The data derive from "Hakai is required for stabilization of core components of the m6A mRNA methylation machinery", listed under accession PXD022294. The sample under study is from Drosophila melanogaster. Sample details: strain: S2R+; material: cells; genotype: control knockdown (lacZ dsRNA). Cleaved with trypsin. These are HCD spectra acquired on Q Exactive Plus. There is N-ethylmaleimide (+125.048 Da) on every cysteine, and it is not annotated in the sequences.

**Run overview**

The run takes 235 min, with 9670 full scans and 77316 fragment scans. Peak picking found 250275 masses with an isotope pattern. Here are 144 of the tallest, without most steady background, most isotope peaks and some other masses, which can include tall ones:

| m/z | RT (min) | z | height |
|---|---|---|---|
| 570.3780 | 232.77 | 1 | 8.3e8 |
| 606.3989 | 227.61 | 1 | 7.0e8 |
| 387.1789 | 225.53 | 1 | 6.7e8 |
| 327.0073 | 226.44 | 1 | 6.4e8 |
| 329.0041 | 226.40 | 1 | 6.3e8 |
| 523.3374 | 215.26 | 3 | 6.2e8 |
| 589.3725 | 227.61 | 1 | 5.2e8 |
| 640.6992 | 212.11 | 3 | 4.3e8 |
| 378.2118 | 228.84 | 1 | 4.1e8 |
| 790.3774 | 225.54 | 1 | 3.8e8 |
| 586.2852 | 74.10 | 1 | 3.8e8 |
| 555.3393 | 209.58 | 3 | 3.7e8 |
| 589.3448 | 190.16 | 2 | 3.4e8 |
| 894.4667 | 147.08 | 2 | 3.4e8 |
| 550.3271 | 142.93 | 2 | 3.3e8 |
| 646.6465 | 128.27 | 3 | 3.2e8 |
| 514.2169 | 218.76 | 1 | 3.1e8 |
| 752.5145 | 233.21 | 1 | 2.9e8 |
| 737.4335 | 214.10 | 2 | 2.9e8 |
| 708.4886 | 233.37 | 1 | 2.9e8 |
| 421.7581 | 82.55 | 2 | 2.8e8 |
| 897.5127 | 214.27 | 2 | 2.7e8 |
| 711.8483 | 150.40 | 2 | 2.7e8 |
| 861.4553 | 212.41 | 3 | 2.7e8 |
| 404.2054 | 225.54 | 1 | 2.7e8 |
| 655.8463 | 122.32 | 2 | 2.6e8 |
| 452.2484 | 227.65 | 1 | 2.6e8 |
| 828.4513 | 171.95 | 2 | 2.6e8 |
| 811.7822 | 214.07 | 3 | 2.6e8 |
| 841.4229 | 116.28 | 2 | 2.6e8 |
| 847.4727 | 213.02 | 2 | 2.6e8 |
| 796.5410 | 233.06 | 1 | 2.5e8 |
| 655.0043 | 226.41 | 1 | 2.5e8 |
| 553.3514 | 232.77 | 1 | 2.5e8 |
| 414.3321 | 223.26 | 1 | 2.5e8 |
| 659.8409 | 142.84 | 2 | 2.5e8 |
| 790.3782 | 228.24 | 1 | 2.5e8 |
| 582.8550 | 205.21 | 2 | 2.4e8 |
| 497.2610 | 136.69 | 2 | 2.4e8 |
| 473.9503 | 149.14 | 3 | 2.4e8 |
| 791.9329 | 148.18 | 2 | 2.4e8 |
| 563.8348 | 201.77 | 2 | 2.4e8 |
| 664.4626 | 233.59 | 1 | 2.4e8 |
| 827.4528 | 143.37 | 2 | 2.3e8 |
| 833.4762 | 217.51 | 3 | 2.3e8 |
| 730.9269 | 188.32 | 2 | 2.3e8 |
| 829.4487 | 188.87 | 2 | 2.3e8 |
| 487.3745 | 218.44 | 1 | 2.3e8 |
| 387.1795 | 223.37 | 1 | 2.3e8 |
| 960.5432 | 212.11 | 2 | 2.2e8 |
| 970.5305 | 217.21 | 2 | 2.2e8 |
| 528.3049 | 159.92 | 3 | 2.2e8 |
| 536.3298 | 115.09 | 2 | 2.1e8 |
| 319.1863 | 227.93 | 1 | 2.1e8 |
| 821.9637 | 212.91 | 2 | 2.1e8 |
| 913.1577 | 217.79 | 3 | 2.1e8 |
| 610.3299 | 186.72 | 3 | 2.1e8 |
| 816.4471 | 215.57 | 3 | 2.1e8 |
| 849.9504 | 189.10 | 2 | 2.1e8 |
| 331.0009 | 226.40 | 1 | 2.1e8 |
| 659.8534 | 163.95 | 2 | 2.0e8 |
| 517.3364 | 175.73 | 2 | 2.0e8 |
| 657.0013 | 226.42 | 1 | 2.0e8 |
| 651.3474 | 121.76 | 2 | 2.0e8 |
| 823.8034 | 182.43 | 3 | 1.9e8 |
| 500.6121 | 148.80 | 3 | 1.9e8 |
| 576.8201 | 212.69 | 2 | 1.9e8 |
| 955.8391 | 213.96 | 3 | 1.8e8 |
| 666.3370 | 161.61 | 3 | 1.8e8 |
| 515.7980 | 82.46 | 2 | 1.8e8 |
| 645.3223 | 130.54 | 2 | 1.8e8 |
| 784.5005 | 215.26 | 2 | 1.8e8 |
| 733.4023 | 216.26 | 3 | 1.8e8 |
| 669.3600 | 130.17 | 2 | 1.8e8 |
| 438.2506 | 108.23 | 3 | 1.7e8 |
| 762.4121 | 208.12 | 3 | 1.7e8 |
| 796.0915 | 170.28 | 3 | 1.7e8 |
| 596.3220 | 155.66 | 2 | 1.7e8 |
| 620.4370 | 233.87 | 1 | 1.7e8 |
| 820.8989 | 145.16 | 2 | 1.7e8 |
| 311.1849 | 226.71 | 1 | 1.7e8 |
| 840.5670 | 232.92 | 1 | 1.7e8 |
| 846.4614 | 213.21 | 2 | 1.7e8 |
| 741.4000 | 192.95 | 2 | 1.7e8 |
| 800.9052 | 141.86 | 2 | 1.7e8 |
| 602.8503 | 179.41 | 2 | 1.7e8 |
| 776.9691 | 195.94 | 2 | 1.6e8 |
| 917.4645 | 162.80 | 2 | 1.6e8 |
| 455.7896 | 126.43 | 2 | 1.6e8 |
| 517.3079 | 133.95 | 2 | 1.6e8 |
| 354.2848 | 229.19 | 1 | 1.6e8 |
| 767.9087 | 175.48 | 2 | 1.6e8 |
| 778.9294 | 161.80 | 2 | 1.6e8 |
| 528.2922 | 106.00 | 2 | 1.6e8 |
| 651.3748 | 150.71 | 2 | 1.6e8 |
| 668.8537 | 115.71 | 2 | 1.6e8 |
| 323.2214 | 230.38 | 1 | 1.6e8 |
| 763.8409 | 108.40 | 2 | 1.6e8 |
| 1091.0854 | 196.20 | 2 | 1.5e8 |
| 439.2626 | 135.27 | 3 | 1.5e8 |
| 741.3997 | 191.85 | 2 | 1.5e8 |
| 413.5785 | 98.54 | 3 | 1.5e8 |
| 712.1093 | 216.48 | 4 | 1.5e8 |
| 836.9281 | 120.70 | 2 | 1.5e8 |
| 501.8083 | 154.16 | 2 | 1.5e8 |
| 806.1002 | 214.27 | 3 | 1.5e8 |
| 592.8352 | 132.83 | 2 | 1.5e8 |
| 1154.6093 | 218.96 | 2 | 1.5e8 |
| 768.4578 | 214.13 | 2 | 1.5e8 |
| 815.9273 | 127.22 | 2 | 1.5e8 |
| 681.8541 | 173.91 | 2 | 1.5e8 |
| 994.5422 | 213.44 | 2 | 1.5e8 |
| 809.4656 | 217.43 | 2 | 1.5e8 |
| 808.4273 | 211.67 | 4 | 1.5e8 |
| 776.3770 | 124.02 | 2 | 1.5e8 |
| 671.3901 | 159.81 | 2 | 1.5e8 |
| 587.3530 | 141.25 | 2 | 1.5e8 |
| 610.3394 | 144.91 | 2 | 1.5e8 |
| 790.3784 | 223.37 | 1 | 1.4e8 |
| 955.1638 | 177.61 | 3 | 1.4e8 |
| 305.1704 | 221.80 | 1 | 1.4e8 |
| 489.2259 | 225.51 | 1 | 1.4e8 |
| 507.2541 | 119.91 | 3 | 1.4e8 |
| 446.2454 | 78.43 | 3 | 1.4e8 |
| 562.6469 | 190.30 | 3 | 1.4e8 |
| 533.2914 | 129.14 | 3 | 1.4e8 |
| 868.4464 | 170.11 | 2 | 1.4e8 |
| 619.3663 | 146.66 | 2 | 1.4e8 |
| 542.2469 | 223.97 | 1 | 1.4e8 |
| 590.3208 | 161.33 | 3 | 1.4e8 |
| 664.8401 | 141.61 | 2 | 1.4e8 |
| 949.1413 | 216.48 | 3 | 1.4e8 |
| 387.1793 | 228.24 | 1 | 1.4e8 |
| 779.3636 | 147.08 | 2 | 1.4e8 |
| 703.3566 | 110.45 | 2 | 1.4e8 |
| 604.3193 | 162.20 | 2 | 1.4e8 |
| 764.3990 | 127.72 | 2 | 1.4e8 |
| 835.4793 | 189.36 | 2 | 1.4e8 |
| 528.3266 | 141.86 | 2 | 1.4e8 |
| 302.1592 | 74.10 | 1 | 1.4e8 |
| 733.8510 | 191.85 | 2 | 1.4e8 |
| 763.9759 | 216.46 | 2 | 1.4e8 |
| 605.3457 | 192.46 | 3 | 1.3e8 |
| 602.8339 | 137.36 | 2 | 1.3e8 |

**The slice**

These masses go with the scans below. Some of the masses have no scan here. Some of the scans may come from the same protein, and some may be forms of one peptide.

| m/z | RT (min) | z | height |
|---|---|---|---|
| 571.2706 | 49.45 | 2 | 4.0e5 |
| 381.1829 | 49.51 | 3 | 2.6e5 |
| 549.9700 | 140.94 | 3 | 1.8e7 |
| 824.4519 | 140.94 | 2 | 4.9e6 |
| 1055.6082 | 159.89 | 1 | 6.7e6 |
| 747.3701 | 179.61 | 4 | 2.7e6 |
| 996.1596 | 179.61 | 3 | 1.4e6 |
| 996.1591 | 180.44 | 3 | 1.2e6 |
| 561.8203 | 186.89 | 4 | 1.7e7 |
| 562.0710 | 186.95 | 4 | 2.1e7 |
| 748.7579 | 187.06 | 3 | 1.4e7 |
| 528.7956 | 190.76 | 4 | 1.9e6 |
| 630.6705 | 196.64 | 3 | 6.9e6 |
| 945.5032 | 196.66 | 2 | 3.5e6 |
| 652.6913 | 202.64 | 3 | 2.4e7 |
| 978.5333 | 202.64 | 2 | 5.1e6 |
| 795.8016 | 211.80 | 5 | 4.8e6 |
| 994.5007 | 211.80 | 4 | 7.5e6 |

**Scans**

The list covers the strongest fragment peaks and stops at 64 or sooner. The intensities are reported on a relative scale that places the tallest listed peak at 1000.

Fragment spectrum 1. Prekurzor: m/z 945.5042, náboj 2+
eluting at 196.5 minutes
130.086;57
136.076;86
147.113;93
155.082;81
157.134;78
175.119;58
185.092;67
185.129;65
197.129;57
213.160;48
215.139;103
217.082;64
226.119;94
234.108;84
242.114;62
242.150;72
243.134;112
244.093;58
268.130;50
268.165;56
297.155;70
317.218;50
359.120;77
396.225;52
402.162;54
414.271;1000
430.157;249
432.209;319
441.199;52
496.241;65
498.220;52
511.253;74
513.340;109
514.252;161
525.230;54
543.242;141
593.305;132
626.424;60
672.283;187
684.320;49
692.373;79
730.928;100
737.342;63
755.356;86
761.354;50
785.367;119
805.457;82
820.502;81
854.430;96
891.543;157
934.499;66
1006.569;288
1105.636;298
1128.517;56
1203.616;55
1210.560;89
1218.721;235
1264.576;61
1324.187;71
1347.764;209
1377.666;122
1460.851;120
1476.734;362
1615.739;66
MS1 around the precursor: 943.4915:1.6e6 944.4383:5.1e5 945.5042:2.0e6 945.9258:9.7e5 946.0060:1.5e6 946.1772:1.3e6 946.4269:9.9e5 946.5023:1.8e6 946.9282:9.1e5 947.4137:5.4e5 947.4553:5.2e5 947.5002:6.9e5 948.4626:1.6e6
Marked peaks: 147.113 = y1 +K, 317.218 = y3 +GL, 414.271 = y4 +P, 513.340 = y5 +V, 626.424 = y6 +L, 820.502 = y8 +GH, 891.543 = y9 +A, 1006.569 = y10 +D, 1105.636 = y11 +V, 1218.721 = y12 +L, 1347.764 = y13 +E, 1460.851 = y14 +L, 730.928 = y14^2+, 359.120 = b4, 430.157 = b5 +A, 543.242 = b6 +L, 672.283 = b7 +E, 785.367 = b8 +L, 1264.576 = b13, 1377.666 = b14 +L, 1476.734 = b15 +V, 130.086 = y1-17, 525.230 = b6-18, 402.162 = a5, 155.082 = int. PG, 157.134 = int. AL-28, 185.129 = int. AL, 197.129 = int. VP, 213.160 = int. LV, 215.139 = int. LE-28, 242.150 = int. GAL, 243.134 = int. LE, 244.093 = int. ADG, 268.165 = int. PGL
Best match: DADGALELVDAGHLVPGLK - 0.99
From: tRNA (cytosine(34)-C(5))-methyltransferase (Nsun2, Q9W4M9)

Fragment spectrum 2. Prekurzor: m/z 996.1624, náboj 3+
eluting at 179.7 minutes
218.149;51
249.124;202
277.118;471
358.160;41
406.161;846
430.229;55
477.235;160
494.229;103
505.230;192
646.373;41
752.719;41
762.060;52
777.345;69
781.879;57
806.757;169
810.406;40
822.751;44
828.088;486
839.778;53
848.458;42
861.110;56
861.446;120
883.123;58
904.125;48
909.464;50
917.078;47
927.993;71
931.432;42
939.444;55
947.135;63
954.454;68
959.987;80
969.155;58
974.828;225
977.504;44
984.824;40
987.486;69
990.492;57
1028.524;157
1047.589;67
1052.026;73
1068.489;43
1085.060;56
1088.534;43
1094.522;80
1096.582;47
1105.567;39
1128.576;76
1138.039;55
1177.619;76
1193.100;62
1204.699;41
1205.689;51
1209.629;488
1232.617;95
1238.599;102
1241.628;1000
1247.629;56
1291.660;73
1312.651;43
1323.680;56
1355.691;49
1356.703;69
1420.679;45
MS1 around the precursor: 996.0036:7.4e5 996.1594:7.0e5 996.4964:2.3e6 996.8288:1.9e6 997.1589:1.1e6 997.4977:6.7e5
Marked peaks: 218.149 = y2 +AK, 494.229 = y4 +EM(+15.99), 777.345 = y7 +PAD, 987.486 = y9 +PL, 909.464 = y16^2+, 959.987 = y17^2+ +T, 1028.524 = y18^2+ +H, 1085.060 = y19^2+ +L, 1128.576 = y20^2+ +S, 1193.100 = y21^2+ +E, 1241.628 = y22^2+ +P, 861.110 = y23^3+ +V, 1355.691 = y24^2+ +E, 904.125 = y24^3+, 947.135 = y25^3+ +E, 277.118 = b2 +FE, 406.161 = b3 +E, 505.230 = b4 +V, 931.432 = b8, 1068.489 = b9 +H, 1105.567 = b19^2+, 1420.679 = b25^2+, 430.229 = y4-64, 927.993 = y17-64^2+, 1096.582 = y20-64^2+, 1209.629 = y22-64^2+, 1232.617 = y22-18^2+, 1323.680 = y24-64^2+, 1238.599 = b22-17^2+, 249.124 = a2, 477.235 = a4, 974.828 = prec-64^3+, 990.492 = prec-17^3+, 358.160 = int. EEV, 861.446 = y23^3+ isotope
Best match: FEEVPESLHTIIRPGM(+15.99)FPLPADEM(+15.99)AK - 0.98
From: tRNA (cytosine(34)-C(5))-methyltransferase (Nsun2, Q9W4M9)

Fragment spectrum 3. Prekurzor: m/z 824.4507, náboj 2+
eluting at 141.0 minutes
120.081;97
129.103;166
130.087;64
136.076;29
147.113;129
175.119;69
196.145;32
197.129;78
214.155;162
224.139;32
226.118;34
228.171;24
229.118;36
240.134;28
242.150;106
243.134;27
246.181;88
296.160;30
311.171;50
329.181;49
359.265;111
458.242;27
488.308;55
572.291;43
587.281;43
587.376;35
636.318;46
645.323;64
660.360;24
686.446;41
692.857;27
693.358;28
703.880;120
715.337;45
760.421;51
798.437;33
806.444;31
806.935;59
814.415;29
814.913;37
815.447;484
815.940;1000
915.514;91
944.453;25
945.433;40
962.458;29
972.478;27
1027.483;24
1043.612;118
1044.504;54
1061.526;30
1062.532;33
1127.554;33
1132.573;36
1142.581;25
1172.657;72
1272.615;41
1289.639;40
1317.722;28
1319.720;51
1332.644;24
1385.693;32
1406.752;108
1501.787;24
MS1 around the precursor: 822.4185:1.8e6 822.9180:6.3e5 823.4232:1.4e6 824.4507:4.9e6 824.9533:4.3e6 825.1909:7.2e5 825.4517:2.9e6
Marked peaks: 147.113 = y1 +K, 246.181 = y2 +V, 359.265 = y3 +L, 488.308 = y4 +E, 587.376 = y5 +V, 686.446 = y6 +V, 915.514 = y8 +ND, 1043.612 = y9 +K, 1172.657 = y10 +E, 1319.720 = y11 +F, 660.360 = y11^2+, 1406.752 = y12 +S, 703.880 = y12^2+, 760.421 = y13^2+ +L, 242.150 = b2 +QL, 329.181 = b3 +S, 962.458 = b8, 1061.526 = b9 +V, 1289.639 = b11 +VE, 645.323 = b11^2+, 1501.787 = b13 +LV, 129.103 = y1-18, 130.087 = y1-17, 228.171 = y2-18, 224.139 = b2-18, 311.171 = b3-18, 458.242 = b4-18, 587.281 = b5-18, 944.453 = b8-18, 945.433 = b8-17, 1044.504 = b9-17, 1142.581 = b10-18, 572.291 = b10-17^2+, 1272.615 = b11-17, 636.318 = b11-18^2+, 1385.693 = b12-17, 692.857 = b12-18^2+, 693.358 = b12-17^2+, 214.155 = a2, 815.447 = prec-18^2+, 815.940 = prec-17^2+, 229.118 = int. VE, 243.134 = int. EL, 120.081 = imm(F), 1062.532 = b9 isotope
Best match: QLSFEKNDVVELVK - 0.99
From: tRNA (cytosine(34)-C(5))-methyltransferase (Nsun2, Q9W4M9)

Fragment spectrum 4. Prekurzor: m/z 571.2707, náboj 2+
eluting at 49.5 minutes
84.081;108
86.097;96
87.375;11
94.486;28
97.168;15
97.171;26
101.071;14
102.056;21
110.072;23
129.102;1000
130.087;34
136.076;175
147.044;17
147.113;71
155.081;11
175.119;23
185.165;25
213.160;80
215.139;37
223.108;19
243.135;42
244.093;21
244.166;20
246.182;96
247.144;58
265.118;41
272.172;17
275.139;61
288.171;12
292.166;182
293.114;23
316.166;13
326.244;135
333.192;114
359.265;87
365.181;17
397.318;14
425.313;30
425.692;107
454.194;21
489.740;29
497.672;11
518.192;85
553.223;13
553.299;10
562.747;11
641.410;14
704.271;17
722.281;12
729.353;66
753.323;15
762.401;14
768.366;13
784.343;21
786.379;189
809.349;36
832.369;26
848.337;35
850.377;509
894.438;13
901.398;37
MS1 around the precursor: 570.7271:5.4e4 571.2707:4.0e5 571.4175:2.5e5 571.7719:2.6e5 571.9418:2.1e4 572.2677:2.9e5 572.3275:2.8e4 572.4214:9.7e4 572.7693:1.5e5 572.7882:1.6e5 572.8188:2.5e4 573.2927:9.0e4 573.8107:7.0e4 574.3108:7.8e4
Marked peaks: 147.113 = y1 +K, 333.192 = y2 +W, 275.139 = y4^2+ +TD, 753.323 = y6 +GM(+15.99), 850.377 = y7 +P, 425.692 = y7^2+, 489.740 = y8^2+ +K, 292.166 = b2 +YK, 809.349 = b7, 129.102 = y1-18, 130.087 = y1-17, 316.166 = y2-17, 786.379 = y7-64, 832.369 = y7-18, 518.192 = int. PGM(+15.99)TD, 704.271 = int. PGM(+15.99)TDW, 84.081 = imm(K-17), 136.076 = imm(Y)
Best match: YKPGM(+15.99)TDWK - 0.99
From: tRNA (cytosine(34)-C(5))-methyltransferase (Nsun2, Q9W4M9)

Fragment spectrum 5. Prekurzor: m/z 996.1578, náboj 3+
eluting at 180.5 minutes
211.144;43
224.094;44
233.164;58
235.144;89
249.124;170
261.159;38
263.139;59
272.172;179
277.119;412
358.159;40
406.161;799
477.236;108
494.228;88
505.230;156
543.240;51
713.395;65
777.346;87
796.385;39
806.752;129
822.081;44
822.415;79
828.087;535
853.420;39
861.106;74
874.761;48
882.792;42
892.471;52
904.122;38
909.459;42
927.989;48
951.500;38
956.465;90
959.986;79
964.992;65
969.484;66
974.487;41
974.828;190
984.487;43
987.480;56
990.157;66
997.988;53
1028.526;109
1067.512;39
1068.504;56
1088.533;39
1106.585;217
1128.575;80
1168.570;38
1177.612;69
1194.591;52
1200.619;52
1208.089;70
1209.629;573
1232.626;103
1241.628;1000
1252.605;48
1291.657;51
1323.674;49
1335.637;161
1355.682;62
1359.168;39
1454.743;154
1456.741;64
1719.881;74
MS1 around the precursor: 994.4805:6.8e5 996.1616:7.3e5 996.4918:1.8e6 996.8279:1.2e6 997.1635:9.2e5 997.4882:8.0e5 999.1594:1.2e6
Same precursor as scan 2. Shared peaks include scan 2's y9, y17^2+, y18^2+, y20^2+, y22^2+, y23^3+, y24^2+ and y24^3+.
Marked peaks: 494.228 = y4, 777.346 = y7 +PAD, 987.480 = y9 +PL, 796.385 = y14^2+, 959.986 = y17^2+ +TII, 1028.526 = y18^2+ +H, 1128.575 = y20^2+ +SL, 1241.628 = y22^2+ +PE, 861.106 = y23^3+ +V, 1355.682 = y24^2+ +E, 904.122 = y24^3+, 277.119 = b2 +FE, 406.161 = b3 +E, 505.230 = b4 +V, 1068.504 = b9, 927.989 = y17-64^2+, 1209.629 = y22-64^2+, 1232.626 = y22-18^2+, 249.124 = a2, 477.236 = a4, 974.828 = prec-64^3+, 990.157 = prec-18^3+, 211.144 = int. PL, 358.159 = int. EEV
Best match: FEEVPESLHTIIRPGM(+15.99)FPLPADEM(+15.99)AK - 0.90
From: tRNA (cytosine(34)-C(5))-methyltransferase (Nsun2, Q9W4M9)

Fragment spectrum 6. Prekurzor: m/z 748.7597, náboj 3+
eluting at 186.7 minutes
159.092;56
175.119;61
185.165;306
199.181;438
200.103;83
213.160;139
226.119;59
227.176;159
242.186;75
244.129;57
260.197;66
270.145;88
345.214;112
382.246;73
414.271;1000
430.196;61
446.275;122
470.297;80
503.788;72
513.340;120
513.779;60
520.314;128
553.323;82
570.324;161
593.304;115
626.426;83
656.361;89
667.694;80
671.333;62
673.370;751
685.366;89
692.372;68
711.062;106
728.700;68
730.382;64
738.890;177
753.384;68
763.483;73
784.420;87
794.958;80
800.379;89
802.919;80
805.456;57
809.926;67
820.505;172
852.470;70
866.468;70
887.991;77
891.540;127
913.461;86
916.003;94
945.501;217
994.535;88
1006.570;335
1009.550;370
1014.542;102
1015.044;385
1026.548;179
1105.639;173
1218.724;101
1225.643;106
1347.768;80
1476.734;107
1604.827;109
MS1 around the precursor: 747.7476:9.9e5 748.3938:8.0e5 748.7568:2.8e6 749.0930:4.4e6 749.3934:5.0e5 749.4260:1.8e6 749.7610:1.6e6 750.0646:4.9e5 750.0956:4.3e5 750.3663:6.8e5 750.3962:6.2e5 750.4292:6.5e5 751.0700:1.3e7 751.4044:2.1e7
Against scan 1, the neutral mass is about 354.26 Da heavier. Shared peaks include that scan's y5, y6, y8, y9, y10, y11, y12 and y13. Shifted by that mass: that scan's b5 to 784.420 (b8 here), b7 to 1026.548 (b10 here).
Marked peaks: 260.197 = y2 +LK, 414.271 = y4 +PG, 513.340 = y5 +V, 626.426 = y6 +L, 763.483 = y7 +H, 382.246 = y7^2+, 820.505 = y8 +G, 891.540 = y9 +A, 446.275 = y9^2+, 1006.570 = y10 +D, 503.788 = y10^2+, 1105.639 = y11 +V, 553.323 = y11^2+, 1218.724 = y12 +L, 1347.768 = y13 +E, 794.958 = y16^2+ +GAL, 852.470 = y17^2+ +D, 887.991 = y18^2+ +A, 945.501 = y19^2+ +D, 1009.550 = y20^2+ +K, 673.370 = y20^3+, 711.062 = y21^3+ +I, 227.176 = b2 +II, 470.297 = b4 +KD, 656.361 = b6 +AD, 784.420 = b8 +GA, 1026.548 = b10 +LE, 513.779 = b10^2+, 570.324 = b11^2+ +L, 809.926 = b16^2+, 866.468 = b17^2+ +L, 916.003 = b18^2+ +V, 242.186 = y2-18, 199.181 = a2, 185.165 = int. LV-28, 213.160 = int. LV, 244.129 = int. KD, 430.196 = int. KDAD
Best match: IIKDADGALELVDAGHLVPGLK - 0.99
From: tRNA (cytosine(34)-C(5))-methyltransferase (Nsun2, Q9W4M9)

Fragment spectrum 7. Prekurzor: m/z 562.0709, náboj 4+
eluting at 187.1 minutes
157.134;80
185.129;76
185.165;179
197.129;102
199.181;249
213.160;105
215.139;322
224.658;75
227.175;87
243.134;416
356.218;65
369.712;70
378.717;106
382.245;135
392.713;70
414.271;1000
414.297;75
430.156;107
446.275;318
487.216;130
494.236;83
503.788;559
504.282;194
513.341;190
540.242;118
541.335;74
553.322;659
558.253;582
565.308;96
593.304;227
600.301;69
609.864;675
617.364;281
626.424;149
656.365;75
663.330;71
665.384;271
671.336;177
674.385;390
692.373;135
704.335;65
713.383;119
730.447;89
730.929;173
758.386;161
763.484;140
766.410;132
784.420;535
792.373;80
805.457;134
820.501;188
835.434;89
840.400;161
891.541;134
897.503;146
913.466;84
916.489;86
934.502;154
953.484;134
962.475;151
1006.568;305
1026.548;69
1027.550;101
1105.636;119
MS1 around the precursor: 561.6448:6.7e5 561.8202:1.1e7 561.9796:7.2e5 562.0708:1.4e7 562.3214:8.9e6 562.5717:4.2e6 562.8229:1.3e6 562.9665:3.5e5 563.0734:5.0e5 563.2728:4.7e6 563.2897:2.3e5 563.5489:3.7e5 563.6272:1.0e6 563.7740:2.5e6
Marked peaks: 414.271 = y4, 513.341 = y5 +V, 626.424 = y6 +L, 763.484 = y7 +H, 382.245 = y7^2+, 820.501 = y8 +G, 891.541 = y9 +A, 446.275 = y9^2+, 1006.568 = y10 +D, 503.788 = y10^2+, 1105.636 = y11 +V, 553.322 = y11^2+, 609.864 = y12^2+ +L, 674.385 = y13^2+ +E, 730.929 = y14^2+ +L, 227.175 = b2 +II, 541.335 = b5 +KDA, 656.365 = b6 +D, 713.383 = b7 +G, 784.420 = b8 +A, 392.713 = b8^2+, 897.503 = b9 +L, 1026.548 = b10 +E, 665.384 = y13-18^2+, 766.410 = b8-18, 199.181 = a2, 157.134 = int. AL-28, 185.129 = int. AL, 185.165 = int. LV-28, 197.129 = int. VP, 213.160 = int. LV, 215.139 = int. LE-28, 243.134 = int. LE, 356.218 = int. LEL, 1027.550 = b10 isotope
Best match: IIKDADGALELVDAGHLVPGLK isolated at M+1 - 0.99
From: tRNA (cytosine(34)-C(5))-methyltransferase (Nsun2, Q9W4M9)

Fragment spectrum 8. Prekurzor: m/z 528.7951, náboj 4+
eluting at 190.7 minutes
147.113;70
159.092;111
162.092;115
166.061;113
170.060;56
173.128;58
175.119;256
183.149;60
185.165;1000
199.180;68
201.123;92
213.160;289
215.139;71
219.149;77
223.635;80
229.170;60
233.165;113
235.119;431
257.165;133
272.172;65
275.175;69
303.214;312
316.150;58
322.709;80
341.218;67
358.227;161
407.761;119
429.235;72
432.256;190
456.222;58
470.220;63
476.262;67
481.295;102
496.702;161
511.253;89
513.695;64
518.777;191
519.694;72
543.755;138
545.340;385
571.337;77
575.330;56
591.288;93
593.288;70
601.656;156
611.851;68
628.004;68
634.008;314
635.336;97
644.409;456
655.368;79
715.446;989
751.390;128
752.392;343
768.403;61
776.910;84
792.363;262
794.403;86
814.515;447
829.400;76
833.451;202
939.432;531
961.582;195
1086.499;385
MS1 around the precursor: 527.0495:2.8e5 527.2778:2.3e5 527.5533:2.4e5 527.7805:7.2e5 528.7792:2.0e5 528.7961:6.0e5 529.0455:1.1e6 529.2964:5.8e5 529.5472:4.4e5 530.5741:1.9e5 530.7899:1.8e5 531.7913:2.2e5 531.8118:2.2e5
Marked peaks: 175.119 = y1 +R, 303.214 = y2 +K, 432.256 = y3 +E, 545.340 = y4 +L, 644.409 = y5 +V, 322.709 = y5^2+, 715.446 = y6 +A, 358.227 = y6^2+, 814.515 = y7 +V, 407.761 = y7^2+, 961.582 = y8 +F, 481.295 = y8^2+, 611.851 = y11^2+ +GGF, 655.368 = y12^2+ +S, 776.910 = y14^2+ +QD, 833.451 = y15^2+ +L, 601.656 = y16^3+ +H, 634.008 = y17^3+ +P, 213.160 = b2 +VL, 768.403 = y14-17^2+, 185.165 = a2, 235.119 = int. PH, 476.262 = int. PHLQ, 591.288 = int. PHLQD
Best match: VLPHLQDSGGFFVAVLEKR - 0.99
From: tRNA (cytosine(34)-C(5))-methyltransferase (Nsun2, Q9W4M9)

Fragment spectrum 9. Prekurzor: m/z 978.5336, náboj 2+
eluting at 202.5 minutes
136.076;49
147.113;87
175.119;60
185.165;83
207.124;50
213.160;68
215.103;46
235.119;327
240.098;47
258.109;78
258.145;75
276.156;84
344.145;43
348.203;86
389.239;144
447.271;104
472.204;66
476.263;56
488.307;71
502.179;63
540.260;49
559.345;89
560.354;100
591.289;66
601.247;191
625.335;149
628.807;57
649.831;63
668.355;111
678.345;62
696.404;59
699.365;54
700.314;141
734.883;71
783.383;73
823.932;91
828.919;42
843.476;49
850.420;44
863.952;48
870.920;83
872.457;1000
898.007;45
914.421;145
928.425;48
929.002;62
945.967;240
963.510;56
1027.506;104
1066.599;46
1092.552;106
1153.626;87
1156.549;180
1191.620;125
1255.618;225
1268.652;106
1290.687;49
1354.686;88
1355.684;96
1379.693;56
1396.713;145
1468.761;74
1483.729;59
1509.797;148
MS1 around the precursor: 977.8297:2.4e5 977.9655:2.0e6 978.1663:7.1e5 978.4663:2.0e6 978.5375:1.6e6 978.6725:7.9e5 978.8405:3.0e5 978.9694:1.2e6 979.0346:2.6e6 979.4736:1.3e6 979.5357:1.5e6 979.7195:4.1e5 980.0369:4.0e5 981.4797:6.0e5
Compared with scan 8, the neutral mass is about 156.10 Da lighter. The peaks in common include scan 8's b2. Shifted by that mass: scan 8's y2 to 147.113 (y1 here), y3 to 276.156 (y2 here), y4 to 389.239 (y3 here), y5 to 488.307 (y4 here), y6 to 559.345 (y5 here).
Marked peaks: 147.113 = y1 +K, 276.156 = y2 +E, 389.239 = y3 +L, 488.307 = y4 +V, 559.345 = y5 +A, 1066.599 = y10, 1153.626 = y11 +S, 1268.652 = y12 +D, 1396.713 = y13 +Q, 1509.797 = y14 +L, 823.932 = y15^2+ +H, 872.457 = y16^2+ +P, 929.002 = y17^2+ +L, 213.160 = b2 +VL, 447.271 = b4 +PH, 560.354 = b5 +L, 649.831 = b12^2+, 699.365 = b13^2+ +V, 1468.761 = b14 +A, 734.883 = b14^2+, 258.145 = y2-18, 863.952 = y16-17^2+, 185.165 = a2, 207.124 = int. PH-28, 235.119 = int. PH, 348.203 = int. LPH, 476.263 = int. PHLQ, 591.289 = int. PHLQD
Best match: VLPHLQDSGGFFVAVLEK - 0.99
From: tRNA (cytosine(34)-C(5))-methyltransferase (Nsun2, Q9W4M9)
Likely interfering peptide: VDEQEVVEIMDKFM(+15.99)AR, 2+, precursor 977.96. Ions: 175.119 = y1, 215.103 = b2, 344.145 = b3, 472.204 = b4, 540.260 = y4, 601.247 = b5, 668.355 = y5, 700.314 = b6, 783.383 = y6, 914.421 = y7, 928.425 = b8, 1027.506 = y8, 1156.549 = y9, 1255.618 = y10, 1354.686 = y11, 1483.729 = y12

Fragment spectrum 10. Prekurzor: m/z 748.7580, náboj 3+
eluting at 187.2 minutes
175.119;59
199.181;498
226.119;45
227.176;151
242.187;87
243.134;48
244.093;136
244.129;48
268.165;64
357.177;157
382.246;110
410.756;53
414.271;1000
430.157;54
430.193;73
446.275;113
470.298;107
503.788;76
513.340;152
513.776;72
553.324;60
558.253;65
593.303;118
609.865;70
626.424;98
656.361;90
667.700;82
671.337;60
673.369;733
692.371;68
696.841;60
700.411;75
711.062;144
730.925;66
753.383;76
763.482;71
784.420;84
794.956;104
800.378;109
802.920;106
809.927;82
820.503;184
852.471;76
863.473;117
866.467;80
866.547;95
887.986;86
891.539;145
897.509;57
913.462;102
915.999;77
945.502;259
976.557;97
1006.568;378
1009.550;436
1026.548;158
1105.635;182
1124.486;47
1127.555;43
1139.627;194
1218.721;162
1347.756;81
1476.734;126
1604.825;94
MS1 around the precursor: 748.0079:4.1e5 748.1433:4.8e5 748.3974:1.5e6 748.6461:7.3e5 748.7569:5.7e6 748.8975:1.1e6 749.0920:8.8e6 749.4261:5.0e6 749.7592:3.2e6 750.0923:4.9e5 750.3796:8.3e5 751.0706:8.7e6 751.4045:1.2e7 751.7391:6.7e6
Same precursor as scan 6 and at about the same time. Shared peaks include that scan's y13, y16^2+, y17^2+, y18^2+, y19^2+, y20^2+, y20^3+ and y21^3+.
Marked peaks: 414.271 = y4, 513.340 = y5 +V, 626.424 = y6 +L, 763.482 = y7 +H, 382.246 = y7^2+, 820.503 = y8 +G, 410.756 = y8^2+, 891.539 = y9 +A, 446.275 = y9^2+, 1006.568 = y10 +D, 503.788 = y10^2+, 1105.635 = y11 +V, 553.324 = y11^2+, 1218.721 = y12 +L, 609.865 = y12^2+, 1347.756 = y13 +E, 730.925 = y14^2+ +L, 794.956 = y16^2+ +GA, 852.471 = y17^2+ +D, 887.986 = y18^2+ +A, 945.502 = y19^2+ +D, 1009.550 = y20^2+ +K, 673.369 = y20^3+, 711.062 = y21^3+ +I, 227.176 = b2 +II, 470.298 = b4 +KD, 656.361 = b6 +AD, 784.420 = b8 +GA, 897.509 = b9 +L, 1026.548 = b10 +E, 513.776 = b10^2+, 1139.627 = b11 +L, 809.927 = b16^2+, 866.467 = b17^2+ +L, 915.999 = b18^2+ +V, 242.187 = y2-18, 199.181 = a2, 243.134 = int. LE, 244.093 = int. ADG, 244.129 = int. KD, 268.165 = int. PGL, 357.177 = int. DGAL, 430.193 = int. KDAD
Best match: IIKDADGALELVDAGHLVPGLK - 0.99
From: tRNA (cytosine(34)-C(5))-methyltransferase (Nsun2, Q9W4M9)

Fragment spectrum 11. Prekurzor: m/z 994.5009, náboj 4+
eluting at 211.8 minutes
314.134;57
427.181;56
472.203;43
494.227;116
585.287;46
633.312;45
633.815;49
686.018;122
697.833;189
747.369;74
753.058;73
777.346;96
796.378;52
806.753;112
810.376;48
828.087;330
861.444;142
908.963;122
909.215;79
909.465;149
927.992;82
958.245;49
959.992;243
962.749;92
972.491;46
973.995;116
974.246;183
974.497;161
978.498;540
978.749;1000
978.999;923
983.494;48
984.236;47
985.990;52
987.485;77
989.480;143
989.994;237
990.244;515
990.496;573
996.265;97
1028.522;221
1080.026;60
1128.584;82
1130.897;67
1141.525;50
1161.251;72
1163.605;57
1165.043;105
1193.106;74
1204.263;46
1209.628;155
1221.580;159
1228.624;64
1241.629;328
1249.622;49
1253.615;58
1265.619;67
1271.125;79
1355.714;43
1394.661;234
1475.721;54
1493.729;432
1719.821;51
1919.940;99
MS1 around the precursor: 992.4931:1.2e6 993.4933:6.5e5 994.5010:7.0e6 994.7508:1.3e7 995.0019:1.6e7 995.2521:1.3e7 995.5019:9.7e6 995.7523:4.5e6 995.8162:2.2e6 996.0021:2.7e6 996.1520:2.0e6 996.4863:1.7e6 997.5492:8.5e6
Relative to scan 2, this peptide measures about 988.51 Da heavier. Recurring here: that scan's y7, y9, y16^2+, y17^2+, y18^2+, y20^2+, y21^2+ and y22^2+. Moved by the same mass: scan 2's b2 to 1265.619 (b10 here), b3 to 1394.661 (b11 here), b4 to 1493.729 (b12 here), b8 to 1919.940 (b16 here).
Marked peaks: 494.227 = y4, 777.346 = y7 +PAD, 987.485 = y9 +PL, 796.378 = y14^2+, 909.465 = y16^2+ +II, 959.992 = y17^2+ +T, 1028.522 = y18^2+ +H, 686.018 = y18^3+, 1128.584 = y20^2+ +SL, 1193.106 = y21^2+ +E, 1241.629 = y22^2+ +P, 828.087 = y22^3+, 1130.897 = y29^3+, 1249.622 = y32^3+ +DQI, 472.203 = b4, 585.287 = b5 +I, 1265.619 = b10, 633.312 = b10^2+, 1394.661 = b11 +E, 697.833 = b11^2+, 1493.729 = b12 +V, 747.369 = b12^2+, 1719.821 = b14 +PE, 1919.940 = b16 +SL, 1161.251 = b30^3+, 1204.263 = b31^3+ +E, 927.992 = y17-64^2+, 1209.628 = y22-64^2+, 972.491 = b8-17, 1475.721 = b12-18, 978.498 = prec-64^4+, 989.994 = prec-18^4+, 990.244 = prec-17^4+, 314.134 = int. PES, 633.815 = b10^2+ isotope, 978.749 = prec-64^4+ isotope, 978.999 = prec-64^4+ 2nd isotope, 990.496 = prec-17^4+ isotope
Best match: EVDQIFTRFEEVPESLHTIIRPGM(+15.99)FPLPADEM(+15.99)AK - 0.90
From: tRNA (cytosine(34)-C(5))-methyltransferase (Nsun2, Q9W4M9)

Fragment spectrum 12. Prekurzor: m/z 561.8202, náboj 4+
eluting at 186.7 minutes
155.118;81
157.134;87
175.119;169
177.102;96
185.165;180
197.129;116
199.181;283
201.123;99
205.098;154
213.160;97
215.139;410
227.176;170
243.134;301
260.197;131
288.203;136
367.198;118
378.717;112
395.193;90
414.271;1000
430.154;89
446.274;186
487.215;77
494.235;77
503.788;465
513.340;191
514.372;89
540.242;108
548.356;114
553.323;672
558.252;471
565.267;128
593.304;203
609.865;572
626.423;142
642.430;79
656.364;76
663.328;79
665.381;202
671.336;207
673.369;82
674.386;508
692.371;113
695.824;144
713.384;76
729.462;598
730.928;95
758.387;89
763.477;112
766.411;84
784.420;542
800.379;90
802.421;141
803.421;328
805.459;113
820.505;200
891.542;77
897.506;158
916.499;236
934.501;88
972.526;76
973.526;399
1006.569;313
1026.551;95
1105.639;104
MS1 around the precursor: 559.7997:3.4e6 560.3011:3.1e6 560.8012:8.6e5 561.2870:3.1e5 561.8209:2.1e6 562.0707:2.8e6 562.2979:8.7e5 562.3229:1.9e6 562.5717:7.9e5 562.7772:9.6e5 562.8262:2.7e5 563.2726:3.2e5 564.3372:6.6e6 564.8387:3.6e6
Same neutral mass as scan 10, at another charge and at about the same time. The peaks in common include that scan's y9^2+, y10, y10^2+, y11, y11^2+, y12^2+, y14^2+ and y20^3+.
Marked peaks: 260.197 = y2 +LK, 414.271 = y4 +PG, 513.340 = y5 +V, 626.423 = y6 +L, 763.477 = y7 +H, 820.505 = y8 +G, 891.542 = y9 +A, 446.274 = y9^2+, 1006.569 = y10 +D, 503.788 = y10^2+, 1105.639 = y11 +V, 553.323 = y11^2+, 609.865 = y12^2+ +L, 674.386 = y13^2+ +E, 730.928 = y14^2+ +L, 673.369 = y20^3+, 227.176 = b2 +II, 656.364 = b6, 713.384 = b7 +G, 784.420 = b8 +A, 897.506 = b9 +L, 1026.551 = b10 +E, 665.381 = y13-18^2+, 766.411 = b8-18, 199.181 = a2, 185.165 = int. LV-28, 197.129 = int. VP, 213.160 = int. LV, 215.139 = int. LE-28, 243.134 = int. LE
Best match: IIKDADGALELVDAGHLVPGLK - 0.99
From: tRNA (cytosine(34)-C(5))-methyltransferase (Nsun2, Q9W4M9)

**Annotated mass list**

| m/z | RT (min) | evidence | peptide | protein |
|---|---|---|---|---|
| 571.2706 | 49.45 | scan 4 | YKPGM(+15.99)TDWK | Nsun2 |
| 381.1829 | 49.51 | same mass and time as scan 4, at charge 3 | YKPGM(+15.99)TDWK | Nsun2 |
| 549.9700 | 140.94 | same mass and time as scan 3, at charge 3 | QLSFEKNDVVELVK | Nsun2 |
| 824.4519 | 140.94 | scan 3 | QLSFEKNDVVELVK | Nsun2 |
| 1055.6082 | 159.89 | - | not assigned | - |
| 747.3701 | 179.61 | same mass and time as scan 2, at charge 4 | FEEVPESLHTIIRPGM(+15.99)FPLPADEM(+15.99)AK | Nsun2 |
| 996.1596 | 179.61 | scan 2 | FEEVPESLHTIIRPGM(+15.99)FPLPADEM(+15.99)AK | Nsun2 |
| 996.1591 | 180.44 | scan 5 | FEEVPESLHTIIRPGM(+15.99)FPLPADEM(+15.99)AK | Nsun2 |
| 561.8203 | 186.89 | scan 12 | IIKDADGALELVDAGHLVPGLK | Nsun2 |
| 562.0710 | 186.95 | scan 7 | IIKDADGALELVDAGHLVPGLK isolated at M+1 | Nsun2 |
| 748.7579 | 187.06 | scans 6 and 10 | IIKDADGALELVDAGHLVPGLK | Nsun2 |
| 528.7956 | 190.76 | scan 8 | VLPHLQDSGGFFVAVLEKR | Nsun2 |
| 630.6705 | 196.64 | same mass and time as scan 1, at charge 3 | DADGALELVDAGHLVPGLK | Nsun2 |
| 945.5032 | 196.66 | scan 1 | DADGALELVDAGHLVPGLK | Nsun2 |
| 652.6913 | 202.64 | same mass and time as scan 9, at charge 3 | VLPHLQDSGGFFVAVLEK | Nsun2 |
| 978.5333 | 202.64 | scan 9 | VLPHLQDSGGFFVAVLEK | Nsun2 |
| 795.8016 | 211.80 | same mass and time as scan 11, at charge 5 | EVDQIFTRFEEVPESLHTIIRPGM(+15.99)FPLPADEM(+15.99)AK | Nsun2 |
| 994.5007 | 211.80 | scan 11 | EVDQIFTRFEEVPESLHTIIRPGM(+15.99)FPLPADEM(+15.99)AK | Nsun2 |

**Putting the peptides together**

- Scans 1, 2, 3, 4, 5, 6, 7, 8, 9, 10, 11 and 12: 8 peptides of tRNA (cytosine(34)-C(5))-methyltransferase (Nsun2, Q9W4M9). These scans cover residues 337-367, 372-405, 414-432 and 434-447 of its 746 residues.